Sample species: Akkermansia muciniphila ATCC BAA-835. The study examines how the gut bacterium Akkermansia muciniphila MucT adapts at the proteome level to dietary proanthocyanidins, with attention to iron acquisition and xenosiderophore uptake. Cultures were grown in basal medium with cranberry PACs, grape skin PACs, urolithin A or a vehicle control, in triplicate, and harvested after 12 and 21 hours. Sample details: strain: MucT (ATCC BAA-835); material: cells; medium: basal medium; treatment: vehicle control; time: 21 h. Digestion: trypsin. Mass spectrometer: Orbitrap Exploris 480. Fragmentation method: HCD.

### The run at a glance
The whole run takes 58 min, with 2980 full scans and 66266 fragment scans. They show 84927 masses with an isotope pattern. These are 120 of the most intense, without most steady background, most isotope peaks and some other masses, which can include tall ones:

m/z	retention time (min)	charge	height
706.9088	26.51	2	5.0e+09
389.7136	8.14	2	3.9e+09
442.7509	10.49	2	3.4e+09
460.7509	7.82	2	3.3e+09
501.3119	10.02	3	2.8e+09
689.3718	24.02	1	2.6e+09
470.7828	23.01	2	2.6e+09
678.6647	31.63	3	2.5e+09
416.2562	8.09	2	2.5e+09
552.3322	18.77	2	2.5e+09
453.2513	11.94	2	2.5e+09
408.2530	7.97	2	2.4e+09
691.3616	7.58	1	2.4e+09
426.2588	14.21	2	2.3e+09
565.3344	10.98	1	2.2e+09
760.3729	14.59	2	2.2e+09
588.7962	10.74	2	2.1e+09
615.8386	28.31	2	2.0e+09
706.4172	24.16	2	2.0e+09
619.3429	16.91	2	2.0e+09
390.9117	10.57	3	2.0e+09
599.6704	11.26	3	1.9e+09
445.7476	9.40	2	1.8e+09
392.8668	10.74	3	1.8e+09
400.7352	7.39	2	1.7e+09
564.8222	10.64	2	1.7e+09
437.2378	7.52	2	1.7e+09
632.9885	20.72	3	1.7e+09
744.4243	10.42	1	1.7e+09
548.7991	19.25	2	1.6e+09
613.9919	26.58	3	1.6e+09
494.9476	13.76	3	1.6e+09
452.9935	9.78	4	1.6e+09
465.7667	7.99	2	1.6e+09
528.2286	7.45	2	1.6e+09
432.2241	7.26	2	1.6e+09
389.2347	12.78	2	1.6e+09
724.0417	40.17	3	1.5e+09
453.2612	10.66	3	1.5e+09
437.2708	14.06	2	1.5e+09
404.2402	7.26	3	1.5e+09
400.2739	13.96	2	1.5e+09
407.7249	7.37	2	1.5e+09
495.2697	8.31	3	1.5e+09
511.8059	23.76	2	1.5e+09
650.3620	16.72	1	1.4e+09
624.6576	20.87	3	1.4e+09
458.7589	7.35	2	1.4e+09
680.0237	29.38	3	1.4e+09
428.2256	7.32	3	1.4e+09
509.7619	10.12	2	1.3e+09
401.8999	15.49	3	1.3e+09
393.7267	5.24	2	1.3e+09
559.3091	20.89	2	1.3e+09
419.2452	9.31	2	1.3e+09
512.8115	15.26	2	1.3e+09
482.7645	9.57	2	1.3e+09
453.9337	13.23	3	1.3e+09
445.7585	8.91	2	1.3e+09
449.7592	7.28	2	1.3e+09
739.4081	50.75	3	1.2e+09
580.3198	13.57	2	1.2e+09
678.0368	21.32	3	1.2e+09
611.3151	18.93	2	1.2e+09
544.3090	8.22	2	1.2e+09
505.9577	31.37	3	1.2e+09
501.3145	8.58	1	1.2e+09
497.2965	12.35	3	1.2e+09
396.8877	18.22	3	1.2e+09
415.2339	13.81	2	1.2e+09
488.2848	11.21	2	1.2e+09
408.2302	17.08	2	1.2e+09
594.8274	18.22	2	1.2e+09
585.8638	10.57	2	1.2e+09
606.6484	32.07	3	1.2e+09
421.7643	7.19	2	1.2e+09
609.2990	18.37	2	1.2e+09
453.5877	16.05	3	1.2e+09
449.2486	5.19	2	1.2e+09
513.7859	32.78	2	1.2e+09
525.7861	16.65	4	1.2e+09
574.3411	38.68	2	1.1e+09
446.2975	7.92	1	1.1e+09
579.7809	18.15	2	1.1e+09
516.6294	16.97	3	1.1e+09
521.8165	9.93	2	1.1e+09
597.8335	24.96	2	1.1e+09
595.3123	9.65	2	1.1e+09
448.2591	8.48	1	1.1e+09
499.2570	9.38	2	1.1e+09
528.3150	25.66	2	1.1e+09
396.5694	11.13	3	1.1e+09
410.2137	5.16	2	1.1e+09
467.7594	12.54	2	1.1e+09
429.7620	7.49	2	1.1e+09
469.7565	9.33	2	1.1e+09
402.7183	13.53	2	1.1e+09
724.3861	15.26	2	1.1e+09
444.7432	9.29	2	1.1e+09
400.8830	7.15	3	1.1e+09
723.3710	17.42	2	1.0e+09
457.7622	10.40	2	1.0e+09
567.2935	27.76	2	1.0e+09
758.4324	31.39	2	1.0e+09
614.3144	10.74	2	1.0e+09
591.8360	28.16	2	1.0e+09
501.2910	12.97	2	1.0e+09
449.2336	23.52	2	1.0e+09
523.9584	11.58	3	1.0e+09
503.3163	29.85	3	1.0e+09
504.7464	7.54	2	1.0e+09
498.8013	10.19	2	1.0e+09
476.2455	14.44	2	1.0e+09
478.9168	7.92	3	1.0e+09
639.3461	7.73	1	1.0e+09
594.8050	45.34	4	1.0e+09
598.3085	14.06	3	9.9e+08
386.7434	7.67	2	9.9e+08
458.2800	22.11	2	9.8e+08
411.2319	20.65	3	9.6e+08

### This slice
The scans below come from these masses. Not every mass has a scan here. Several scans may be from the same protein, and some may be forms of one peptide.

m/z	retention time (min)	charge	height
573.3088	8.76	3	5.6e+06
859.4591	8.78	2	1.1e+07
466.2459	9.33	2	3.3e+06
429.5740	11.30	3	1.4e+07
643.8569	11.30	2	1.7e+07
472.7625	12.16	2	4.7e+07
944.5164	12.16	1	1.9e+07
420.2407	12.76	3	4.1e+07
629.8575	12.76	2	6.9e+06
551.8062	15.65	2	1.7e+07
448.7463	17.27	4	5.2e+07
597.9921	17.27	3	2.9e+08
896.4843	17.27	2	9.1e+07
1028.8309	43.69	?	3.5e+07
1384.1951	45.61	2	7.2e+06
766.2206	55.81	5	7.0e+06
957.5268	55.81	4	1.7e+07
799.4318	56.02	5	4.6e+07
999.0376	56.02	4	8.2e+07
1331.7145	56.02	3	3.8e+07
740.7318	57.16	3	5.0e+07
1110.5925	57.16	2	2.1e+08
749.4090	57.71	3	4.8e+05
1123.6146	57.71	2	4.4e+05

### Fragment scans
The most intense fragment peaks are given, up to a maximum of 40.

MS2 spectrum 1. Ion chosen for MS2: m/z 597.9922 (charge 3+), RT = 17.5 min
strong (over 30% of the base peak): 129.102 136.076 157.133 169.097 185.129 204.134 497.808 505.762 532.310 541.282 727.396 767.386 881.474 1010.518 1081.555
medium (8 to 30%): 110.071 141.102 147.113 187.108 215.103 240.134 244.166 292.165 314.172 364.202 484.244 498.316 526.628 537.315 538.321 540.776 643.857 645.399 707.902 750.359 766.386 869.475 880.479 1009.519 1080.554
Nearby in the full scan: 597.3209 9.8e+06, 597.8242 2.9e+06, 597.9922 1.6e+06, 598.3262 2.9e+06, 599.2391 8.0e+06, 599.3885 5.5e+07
Top hit: VDYKVDKNANISAAVGK (0.90)
Source protein: Large ribosomal subunit protein uL1 (rplA, B2UQY5)
Assigned peaks: 129.102 -> y1-H2O+; 136.076 -> imm. Y; 147.113 -> y1+; 187.108 -> a2+; 204.134 -> y2+; 215.103 -> b2+; 526.628 -> y15+++; 532.310 -> y6+; 643.857 -> y13++; 645.399 -> y7+; 707.902 -> y14++

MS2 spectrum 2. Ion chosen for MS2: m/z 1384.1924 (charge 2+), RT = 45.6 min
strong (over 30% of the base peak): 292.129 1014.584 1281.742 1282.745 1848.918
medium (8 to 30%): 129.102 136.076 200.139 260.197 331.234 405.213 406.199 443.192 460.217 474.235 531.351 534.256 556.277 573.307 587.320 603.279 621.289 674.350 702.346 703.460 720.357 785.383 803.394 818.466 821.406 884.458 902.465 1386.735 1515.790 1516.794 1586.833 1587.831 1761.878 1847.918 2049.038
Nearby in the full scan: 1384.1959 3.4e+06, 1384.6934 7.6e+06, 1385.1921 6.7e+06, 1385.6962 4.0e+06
Top hit: GAYIESVTVSC[Propionamide]AMCPGLPVDTASIAKL (0.75) / other (0.25)
Source protein: Large ribosomal subunit protein uL1 (rplA, B2UQY5), if the peptide is right
Assigned peaks: 136.076 -> imm. Y; 200.139 -> int AK; 260.197 -> y2+; 292.129 -> b3+; 331.234 -> y3+; 405.213 -> b4+; 406.199 -> int YIE; 531.351 -> y5+; 534.256 -> b5+; 603.279 -> b6-H2O+; 621.289 -> b6+; 702.346 -> b7-H2O+; 720.357 -> b7+; 803.394 -> b8-H2O+; 818.466 -> y8+; 821.406 -> b8+; 902.465 -> b9-H2O+; 1014.584 -> y10+; 1281.742 -> y13+; 1282.745 -> y13+ isotope; 1515.790 -> y15+; 1516.794 -> y15+ isotope; 1586.833 -> y16+; 1587.831 -> y16+ isotope; 1847.918 -> y18+

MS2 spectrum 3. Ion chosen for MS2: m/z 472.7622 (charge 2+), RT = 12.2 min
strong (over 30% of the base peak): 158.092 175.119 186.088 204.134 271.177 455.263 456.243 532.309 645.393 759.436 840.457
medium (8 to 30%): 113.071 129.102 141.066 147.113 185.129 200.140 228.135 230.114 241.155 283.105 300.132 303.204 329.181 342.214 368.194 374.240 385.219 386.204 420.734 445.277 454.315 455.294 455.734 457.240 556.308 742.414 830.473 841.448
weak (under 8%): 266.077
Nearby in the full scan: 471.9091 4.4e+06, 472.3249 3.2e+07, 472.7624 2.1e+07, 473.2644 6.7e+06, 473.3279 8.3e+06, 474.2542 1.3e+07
Compared with scan 1, this peptide measures about 847.44 Da lighter. Shared peaks include scan 1's y1+, y2+, y6+ and y7+.
Top hit: NANISAAVGK (0.99)
Source protein: Large ribosomal subunit protein uL1 (rplA, B2UQY5)
Assigned peaks: 129.102 -> y1-H2O+; 147.113 -> y1+; 158.092 -> a2+; 186.088 -> b2+; 200.140 -> int NI-CO; 204.134 -> y2+; 228.135 -> int NI; 230.114 -> int SAA; 283.105 -> b3-NH3+; 300.132 -> b3+; 303.204 -> y3+; 329.181 -> int SAAV; 374.240 -> y4+; 386.204 -> int ANIS; 445.277 -> y5+; 532.309 -> y6+; 645.393 -> y7+; 742.414 -> y8-NH3+; 759.436 -> y8+; 830.473 -> y9+

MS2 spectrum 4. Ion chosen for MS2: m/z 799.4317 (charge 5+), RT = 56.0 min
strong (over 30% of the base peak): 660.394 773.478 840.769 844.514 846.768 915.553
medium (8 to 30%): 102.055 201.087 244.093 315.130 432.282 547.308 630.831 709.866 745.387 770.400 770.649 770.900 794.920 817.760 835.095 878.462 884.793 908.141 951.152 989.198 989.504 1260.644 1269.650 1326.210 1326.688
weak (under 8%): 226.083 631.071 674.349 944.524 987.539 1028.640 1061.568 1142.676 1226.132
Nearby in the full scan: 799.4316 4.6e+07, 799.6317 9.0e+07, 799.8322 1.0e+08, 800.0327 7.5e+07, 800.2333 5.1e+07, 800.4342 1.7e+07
Top hit: VDYKVDKNANISAAVGKLSFSNESIAENIAALIDSVVK (0.90)
Source protein: Large ribosomal subunit protein uL1 (rplA, B2UQY5)
Assigned peaks: 102.055 -> imm. E; 201.087 -> int AE; 226.083 -> int NE-H2O; 244.093 -> int NE; 315.130 -> int AEN; 432.282 -> y4+; 547.308 -> y5+; 630.831 -> b11++; 660.394 -> y6+; 674.349 -> b12++; 709.866 -> b13++; 745.387 -> b14++; 773.478 -> y7+; 794.920 -> b15++; 817.760 -> b23+++; 844.514 -> y8+; 846.768 -> b24+++; 908.141 -> b26+++; 915.553 -> y9+; 951.152 -> b27+++; 987.539 -> b19++; 1028.640 -> y10+; 1142.676 -> y11+; 1226.132 -> b23++; 1269.650 -> b24++

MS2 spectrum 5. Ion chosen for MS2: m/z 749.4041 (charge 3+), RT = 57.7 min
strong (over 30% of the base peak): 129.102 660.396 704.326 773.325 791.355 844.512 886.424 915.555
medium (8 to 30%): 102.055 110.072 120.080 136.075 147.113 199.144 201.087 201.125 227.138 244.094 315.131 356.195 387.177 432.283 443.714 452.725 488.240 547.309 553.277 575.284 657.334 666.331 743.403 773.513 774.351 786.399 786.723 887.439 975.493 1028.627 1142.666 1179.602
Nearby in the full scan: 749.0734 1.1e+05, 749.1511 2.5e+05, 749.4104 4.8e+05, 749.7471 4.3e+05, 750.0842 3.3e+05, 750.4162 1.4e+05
Against scan 4, the neutral mass is about 1746.93 Da lighter. Recurring here: scan 4's y4+, y5+, y6+, y8+, y9+, y10+ and y11+.
Top hit: [Delta:H(2)C(2)]-LSFSNESIAENIAALIDSVVK (0.80) / other (0.20)
Source protein: Large ribosomal subunit protein uL1 (rplA, B2UQY5), if the peptide is right
Assigned peaks: 102.055 -> imm. E; 120.080 -> imm. F; 129.102 -> y1-H2O+; 147.113 -> y1+; 199.144 -> a2+; 201.087 -> int AE; 201.125 -> int SI; 227.138 -> b2+; 244.094 -> int NE; 315.131 -> int AEN; 356.195 -> b3-H2O+; 432.283 -> y4+; 547.309 -> y5+; 575.284 -> b5+; 660.396 -> y6+; 704.326 -> b6+; 743.403 -> precursor-H2O+++; 791.355 -> b7+; 844.512 -> y8+; 886.424 -> b8-H2O+; 915.555 -> y9+; 975.493 -> b9+; 1028.627 -> y10+; 1142.666 -> y11+

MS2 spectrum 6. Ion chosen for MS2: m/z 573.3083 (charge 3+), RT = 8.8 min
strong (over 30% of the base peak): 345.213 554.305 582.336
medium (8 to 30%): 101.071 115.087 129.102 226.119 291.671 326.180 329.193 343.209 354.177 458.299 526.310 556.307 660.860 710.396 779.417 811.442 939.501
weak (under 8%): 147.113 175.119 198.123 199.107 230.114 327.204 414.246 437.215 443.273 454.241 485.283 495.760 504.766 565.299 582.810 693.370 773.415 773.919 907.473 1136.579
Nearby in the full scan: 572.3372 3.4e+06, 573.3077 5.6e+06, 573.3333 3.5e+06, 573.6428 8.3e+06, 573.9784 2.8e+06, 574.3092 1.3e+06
Top hit: RATPQPQQTQPAAPAR (0.99)
Source protein: Uncharacterized protein (Amuc_0715, B2UQ17)
Assigned peaks: 101.071 -> imm. Q; 175.119 -> y1+; 198.123 -> int PQ-CO; 199.107 -> int TP; 226.119 -> int PQ; 230.114 -> int QT; 291.671 -> y6++; 326.180 -> b6++; 329.193 -> b3+; 343.209 -> y3+; 354.177 -> int QPQ; 414.246 -> y4+; 454.241 -> b8++; 485.283 -> y5+; 495.760 -> b9-H2O++; 504.766 -> b9++; 526.310 -> a5+; 554.305 -> b5+; 582.336 -> y6+; 582.810 -> y11++; 693.370 -> y7-NH3+; 710.396 -> y7+; 779.417 -> b7+; 811.442 -> y8+; 907.473 -> b8+; 939.501 -> y9+; 1136.579 -> b10+

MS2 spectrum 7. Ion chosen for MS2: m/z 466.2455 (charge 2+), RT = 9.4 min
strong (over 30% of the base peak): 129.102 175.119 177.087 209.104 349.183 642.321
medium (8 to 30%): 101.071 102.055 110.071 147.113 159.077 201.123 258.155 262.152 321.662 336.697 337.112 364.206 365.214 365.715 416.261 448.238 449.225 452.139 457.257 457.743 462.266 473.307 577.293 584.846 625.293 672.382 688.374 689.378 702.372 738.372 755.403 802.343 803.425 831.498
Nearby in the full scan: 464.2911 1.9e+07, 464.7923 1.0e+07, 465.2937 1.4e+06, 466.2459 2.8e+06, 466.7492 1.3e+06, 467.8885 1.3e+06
Top hit: VDKNANISA (0.45) / other (0.55)
Source protein: Large ribosomal subunit protein uL1 (rplA, B2UQY5), if the peptide is right
Assigned peaks: 159.077 -> y2-H2O+; 177.087 -> y2+; 321.662 -> b6++; 625.293 -> b6-NH3+; 642.321 -> b6+; 738.372 -> b7-NH3+; 755.403 -> b7+

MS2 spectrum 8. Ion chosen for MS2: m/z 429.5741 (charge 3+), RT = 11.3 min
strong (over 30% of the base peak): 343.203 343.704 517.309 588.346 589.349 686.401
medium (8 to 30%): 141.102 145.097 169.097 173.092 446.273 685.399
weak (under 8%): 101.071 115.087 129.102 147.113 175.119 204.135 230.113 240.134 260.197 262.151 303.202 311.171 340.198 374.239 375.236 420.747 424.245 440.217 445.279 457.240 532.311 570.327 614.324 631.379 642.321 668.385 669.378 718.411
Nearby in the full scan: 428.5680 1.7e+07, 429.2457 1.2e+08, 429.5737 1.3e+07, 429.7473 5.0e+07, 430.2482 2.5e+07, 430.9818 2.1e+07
Against scan 3, the neutral mass is about 342.19 Da heavier. The peaks in common include scan 3's y1+, y2+, y3+, y4+, y5+ and y6+. Shifted by that mass: that scan's b3+ to 642.321 (b6+ here).
Top hit: VDKNANISAAVGK (0.99)
Source protein: Large ribosomal subunit protein uL1 (rplA, B2UQY5)
Assigned peaks: 129.102 -> y1-H2O+; 147.113 -> y1+; 204.135 -> y2+; 303.202 -> y3+; 343.203 -> b3+; 374.239 -> y4+; 440.217 -> b4-NH3+; 445.279 -> y5+; 457.240 -> b4+; 532.311 -> y6+; 614.324 -> a6+; 642.321 -> b6+
Probably mixed in: TAPAAALSR (2+, m/z 429.25): 173.092 -> b2+; 175.119 -> y1+; 262.151 -> y2+; 375.236 -> y3+; 446.273 -> y4+; 517.309 -> y5+; 588.346 -> y6+; 685.399 -> y7+

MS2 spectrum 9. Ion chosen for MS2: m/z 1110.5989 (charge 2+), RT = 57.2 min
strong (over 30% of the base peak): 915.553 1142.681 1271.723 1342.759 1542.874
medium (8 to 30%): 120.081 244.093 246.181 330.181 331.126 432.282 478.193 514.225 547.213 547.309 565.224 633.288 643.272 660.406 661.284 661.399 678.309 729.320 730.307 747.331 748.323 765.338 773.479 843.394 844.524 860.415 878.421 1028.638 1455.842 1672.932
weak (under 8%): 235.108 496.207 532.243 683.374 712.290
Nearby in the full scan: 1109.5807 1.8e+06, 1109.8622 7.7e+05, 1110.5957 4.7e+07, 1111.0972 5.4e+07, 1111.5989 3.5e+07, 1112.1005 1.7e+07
Compared with scan 4, the neutral mass is about 1772.94 Da lighter. Recurring here: that scan's y4+, y5+, y7+, y9+, y10+ and y11+.
Top hit: LSFSNESIAENIAALIDSVVK (0.99)
Source protein: Large ribosomal subunit protein uL1 (rplA, B2UQY5)
Assigned peaks: 120.081 -> imm. F; 235.108 -> int SF; 244.093 -> int NE; 246.181 -> y2+; 330.181 -> b3-H2O+; 331.126 -> int SNE; 432.282 -> y4+; 478.193 -> int FSNE; 532.243 -> b5-NH3+; 547.309 -> y5+; 661.284 -> b6-NH3+; 678.309 -> b6+; 747.331 -> b7-H2O+; 765.338 -> b7+; 773.479 -> y7+; 860.415 -> b8-H2O+; 878.421 -> b8+; 915.553 -> y9+; 1028.638 -> y10+; 1142.681 -> y11+; 1271.723 -> y12+; 1342.759 -> y13+; 1455.842 -> y14+; 1542.874 -> y15+

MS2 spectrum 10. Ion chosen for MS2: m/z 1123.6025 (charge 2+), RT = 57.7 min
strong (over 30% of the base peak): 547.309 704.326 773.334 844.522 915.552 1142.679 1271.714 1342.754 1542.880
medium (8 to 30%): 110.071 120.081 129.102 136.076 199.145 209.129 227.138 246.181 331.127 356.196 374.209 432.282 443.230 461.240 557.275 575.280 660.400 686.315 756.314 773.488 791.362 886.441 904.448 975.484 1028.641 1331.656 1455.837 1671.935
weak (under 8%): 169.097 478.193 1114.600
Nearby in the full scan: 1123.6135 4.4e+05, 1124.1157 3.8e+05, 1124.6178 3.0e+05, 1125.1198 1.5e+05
Compared with scan 9, this peptide measures about 26.01 Da heavier. Shared peaks include that scan's y7+, y9+, y10+, y11+, y12+, y13+, y14+ and y15+. Shifted by that mass: that scan's b6+ to 704.326, b7+ to 791.362, b8+ to 904.448.
Top hit: [Delta:H(2)C(2)]-LSFSNESIAENIAALIDSVVK (0.85) / other (0.15)
Source protein: Large ribosomal subunit protein uL1 (rplA, B2UQY5)
Assigned peaks: 120.081 -> imm. F; 129.102 -> y1-H2O+; 199.145 -> a2+; 209.129 -> b2-H2O+; 227.138 -> b2+; 246.181 -> y2+; 331.127 -> int SNE; 356.196 -> b3-H2O+; 374.209 -> b3+; 432.282 -> y4+; 443.230 -> b4-H2O+; 461.240 -> b4+; 478.193 -> int FSNE; 547.309 -> y5+; 557.275 -> b5-H2O+; 575.280 -> b5+; 660.400 -> y6+; 686.315 -> b6-H2O+; 704.326 -> b6+; 773.334 -> b7-H2O+; 773.488 -> y7+; 791.362 -> b7+; 844.522 -> y8+; 886.441 -> b8-H2O+; 904.448 -> b8+; 915.552 -> y9+; 975.484 -> b9+; 1028.641 -> y10+; 1114.600 -> precursor-H2O++; 1142.679 -> y11+; 1271.714 -> y12+; 1331.656 -> b12+; 1342.754 -> y13+; 1455.837 -> y14+; 1542.880 -> y15+; 1671.935 -> y16+

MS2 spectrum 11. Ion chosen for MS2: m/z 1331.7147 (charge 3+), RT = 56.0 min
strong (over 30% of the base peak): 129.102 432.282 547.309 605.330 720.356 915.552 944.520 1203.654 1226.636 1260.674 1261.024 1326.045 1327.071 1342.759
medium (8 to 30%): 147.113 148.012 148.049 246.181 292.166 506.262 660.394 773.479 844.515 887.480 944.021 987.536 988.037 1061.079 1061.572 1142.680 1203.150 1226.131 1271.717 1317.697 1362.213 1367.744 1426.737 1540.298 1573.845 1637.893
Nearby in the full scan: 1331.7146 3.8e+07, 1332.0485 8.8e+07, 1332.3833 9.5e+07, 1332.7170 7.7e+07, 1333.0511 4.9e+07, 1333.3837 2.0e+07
The same neutral mass as scan 4, at another charge and at about the same time. The peaks in common include that scan's b23++, y4+, y5+, y6+, y7+, y8+, y9+ and y11+.
Top hit: VDYKVDKNANISAAVGKLSFSNESIAENIAALIDSVVK (0.99)
Source protein: Large ribosomal subunit protein uL1 (rplA, B2UQY5)
Assigned peaks: 129.102 -> y1-H2O+; 147.113 -> y1+; 246.181 -> y2+; 292.166 -> int YK; 432.282 -> y4+; 506.262 -> b4+; 547.309 -> y5+; 605.330 -> b5+; 660.394 -> y6+; 720.356 -> b6+; 773.479 -> y7+; 844.515 -> y8+; 887.480 -> b17++; 915.552 -> y9+; 944.021 -> b18++; 944.520 -> b18++ isotope; 987.536 -> b19++; 988.037 -> b19++ isotope; 1061.079 -> b20++; 1061.572 -> b20++ isotope; 1142.680 -> y11+; 1203.150 -> y23++; 1203.654 -> y23++ isotope; 1226.131 -> b23++; 1226.636 -> b23++ isotope; 1271.717 -> y12+; 1326.045 -> precursor-NH3+++; 1342.759 -> y13+

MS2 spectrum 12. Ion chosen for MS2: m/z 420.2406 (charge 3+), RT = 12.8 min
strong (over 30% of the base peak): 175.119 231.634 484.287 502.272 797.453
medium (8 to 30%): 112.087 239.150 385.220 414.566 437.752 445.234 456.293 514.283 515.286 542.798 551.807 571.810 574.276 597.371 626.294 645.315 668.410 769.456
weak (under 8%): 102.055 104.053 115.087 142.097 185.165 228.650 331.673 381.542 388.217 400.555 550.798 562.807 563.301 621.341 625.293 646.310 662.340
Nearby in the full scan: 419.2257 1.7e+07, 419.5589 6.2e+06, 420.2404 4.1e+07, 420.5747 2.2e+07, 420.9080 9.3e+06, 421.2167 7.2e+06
Top hit: VREVIAEMRR (0.99)
Source protein: Uncharacterized protein (Amuc_0715, B2UQ17)
Assigned peaks: 102.055 -> imm. E; 104.053 -> imm. M; 112.087 -> imm. R-NH3; 175.119 -> y1+; 231.634 -> y3++; 239.150 -> b2-NH3+; 331.673 -> y5++; 385.220 -> b3+; 388.217 -> y6++; 414.566 -> precursor-NH3+++; 437.752 -> y7++; 445.234 -> y3-NH3+; 456.293 -> a4+; 484.287 -> b4+; 502.272 -> y8++; 542.798 -> b9++; 571.810 -> y9-NH3++; 574.276 -> y4-NH3+; 597.371 -> b5+; 645.315 -> y5-NH3+; 662.340 -> y5+; 668.410 -> b6+; 769.456 -> a7+; 797.453 -> b7+

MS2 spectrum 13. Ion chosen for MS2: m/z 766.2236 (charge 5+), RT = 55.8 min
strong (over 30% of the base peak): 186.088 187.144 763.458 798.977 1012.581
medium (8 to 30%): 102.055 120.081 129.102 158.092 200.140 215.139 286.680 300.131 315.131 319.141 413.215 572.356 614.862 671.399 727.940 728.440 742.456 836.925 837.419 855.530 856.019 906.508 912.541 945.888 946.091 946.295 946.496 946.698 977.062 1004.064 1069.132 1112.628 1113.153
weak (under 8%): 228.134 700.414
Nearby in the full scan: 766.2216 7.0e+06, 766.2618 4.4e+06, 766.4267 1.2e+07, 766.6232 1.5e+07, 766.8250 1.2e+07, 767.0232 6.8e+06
Top hit: NANISAAVGKLSFSNESIAENIAALIDSVVKARPASAK (0.90)
Source protein: Large ribosomal subunit protein uL1 (rplA, B2UQY5)
Assigned peaks: 102.055 -> imm. E; 120.081 -> imm. F; 129.102 -> y1-H2O+; 158.092 -> a2+; 186.088 -> b2+; 200.140 -> y2-H2O+; 228.134 -> y5-H2O++; 300.131 -> b3+; 315.131 -> int AEN; 413.215 -> b4+; 671.399 -> y13++; 700.414 -> y7+; 727.940 -> y14++; 728.440 -> y14++ isotope; 763.458 -> y15++; 798.977 -> y16++; 836.925 -> b17-H2O++; 837.419 -> b17-NH3++; 912.541 -> y18++; 977.062 -> y19++; 1004.064 -> y20-NH3++; 1012.581 -> y20++; 1069.132 -> y21++

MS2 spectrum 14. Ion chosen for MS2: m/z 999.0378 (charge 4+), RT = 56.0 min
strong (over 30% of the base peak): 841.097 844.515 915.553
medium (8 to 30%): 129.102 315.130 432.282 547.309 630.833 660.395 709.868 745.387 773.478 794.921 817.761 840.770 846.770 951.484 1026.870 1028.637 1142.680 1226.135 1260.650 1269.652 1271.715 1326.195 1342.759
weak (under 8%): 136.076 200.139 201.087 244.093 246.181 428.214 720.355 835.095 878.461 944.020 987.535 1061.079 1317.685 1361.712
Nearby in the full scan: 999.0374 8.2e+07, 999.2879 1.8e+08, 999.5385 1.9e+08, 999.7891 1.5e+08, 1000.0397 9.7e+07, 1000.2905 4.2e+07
The same neutral mass as scan 4, at another charge and at about the same time. The peaks in common include that scan's y4+, y5+, y6+, y7+, y8+, y9+, y10+ and y11+.
Top hit: VDYKVDKNANISAAVGKLSFSNESIAENIAALIDSVVK (0.99)
Source protein: Large ribosomal subunit protein uL1 (rplA, B2UQY5)
Assigned peaks: 129.102 -> y1-H2O+; 136.076 -> imm. Y; 201.087 -> int AE; 244.093 -> int NE; 246.181 -> y2+; 315.130 -> int AEN; 428.214 -> int IAEN; 432.282 -> y4+; 547.309 -> y5+; 630.833 -> b11++; 660.395 -> y6+; 709.868 -> b13++; 720.355 -> b6+; 745.387 -> b14++; 773.478 -> y7+; 794.921 -> b15++; 817.761 -> b23+++; 844.515 -> y8+; 846.770 -> b24+++; 915.553 -> y9+; 944.020 -> b18++; 987.535 -> b19++; 1026.870 -> b29+++; 1028.637 -> y10+; 1061.079 -> b20++; 1142.680 -> y11+; 1226.135 -> b23++; 1260.650 -> b11+; 1269.652 -> b24++; 1271.715 -> y12+; 1317.685 -> b25-NH3++; 1326.195 -> b25++; 1342.759 -> y13+; 1361.712 -> b26++

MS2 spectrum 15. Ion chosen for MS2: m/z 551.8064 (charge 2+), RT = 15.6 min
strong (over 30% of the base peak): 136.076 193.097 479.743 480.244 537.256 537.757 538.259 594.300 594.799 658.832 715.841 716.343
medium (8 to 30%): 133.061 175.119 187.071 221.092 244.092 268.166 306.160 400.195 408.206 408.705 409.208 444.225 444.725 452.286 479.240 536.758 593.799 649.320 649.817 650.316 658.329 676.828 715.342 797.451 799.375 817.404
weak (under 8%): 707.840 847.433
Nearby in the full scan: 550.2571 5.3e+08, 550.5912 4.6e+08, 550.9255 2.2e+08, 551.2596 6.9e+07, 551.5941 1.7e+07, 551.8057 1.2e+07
Top hit: VREVIAEMR (0.90)
Source protein: Uncharacterized protein (Amuc_0715, B2UQ17)
Assigned peaks: 175.119 -> y1+; 306.160 -> y2+; 797.451 -> b7+; 847.433 -> y7+

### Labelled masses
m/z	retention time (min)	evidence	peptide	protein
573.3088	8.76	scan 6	RATPQPQQTQPAAPAR	Uncharacterized protein (B2UQ17)
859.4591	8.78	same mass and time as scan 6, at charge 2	RATPQPQQTQPAAPAR	Uncharacterized protein (B2UQ17)
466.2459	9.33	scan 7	VDKNANISA (only a guess)	rplA, if the peptide is right
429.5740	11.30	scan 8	VDKNANISAAVGK	rplA
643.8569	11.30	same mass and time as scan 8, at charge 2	VDKNANISAAVGK	rplA
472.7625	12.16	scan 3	NANISAAVGK	rplA
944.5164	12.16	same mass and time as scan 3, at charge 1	NANISAAVGK	rplA
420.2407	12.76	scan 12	VREVIAEMRR	Uncharacterized protein (B2UQ17)
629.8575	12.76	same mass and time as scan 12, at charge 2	VREVIAEMRR	Uncharacterized protein (B2UQ17)
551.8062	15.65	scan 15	VREVIAEMR	Uncharacterized protein (B2UQ17)
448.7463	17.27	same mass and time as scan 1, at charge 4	VDYKVDKNANISAAVGK	rplA
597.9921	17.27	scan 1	VDYKVDKNANISAAVGK	rplA
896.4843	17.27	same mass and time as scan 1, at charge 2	VDYKVDKNANISAAVGK	rplA
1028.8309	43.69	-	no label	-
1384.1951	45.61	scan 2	GAYIESVTVSC[Propionamide]AMCPGLPVDTASIAKL (uncertain)	rplA, if the peptide is right
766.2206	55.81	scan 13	NANISAAVGKLSFSNESIAENIAALIDSVVKARPASAK	rplA
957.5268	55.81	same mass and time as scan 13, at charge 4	NANISAAVGKLSFSNESIAENIAALIDSVVKARPASAK	rplA
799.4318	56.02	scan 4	VDYKVDKNANISAAVGKLSFSNESIAENIAALIDSVVK	rplA
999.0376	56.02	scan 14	VDYKVDKNANISAAVGKLSFSNESIAENIAALIDSVVK	rplA
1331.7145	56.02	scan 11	VDYKVDKNANISAAVGKLSFSNESIAENIAALIDSVVK	rplA
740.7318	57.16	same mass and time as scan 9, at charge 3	LSFSNESIAENIAALIDSVVK	rplA
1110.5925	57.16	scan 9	LSFSNESIAENIAALIDSVVK	rplA
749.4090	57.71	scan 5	[Delta:H(2)C(2)]-LSFSNESIAENIAALIDSVVK (uncertain)	rplA, if the peptide is right
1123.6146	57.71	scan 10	[Delta:H(2)C(2)]-LSFSNESIAENIAALIDSVVK	rplA

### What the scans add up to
- Scans 1, 3, 4, 8, 9, 10, 11, 13 and 14: 6 peptides of Large ribosomal subunit protein uL1 (rplA, B2UQY5). These scans cover residues 162-206 of its 233 residues. Scans 2, 5 and 7 may belong here too.
- Scans 6, 12 and 15: 3 peptides of Uncharacterized protein (Amuc_0715, B2UQ17). These scans cover residues 60-84 of its 213 residues.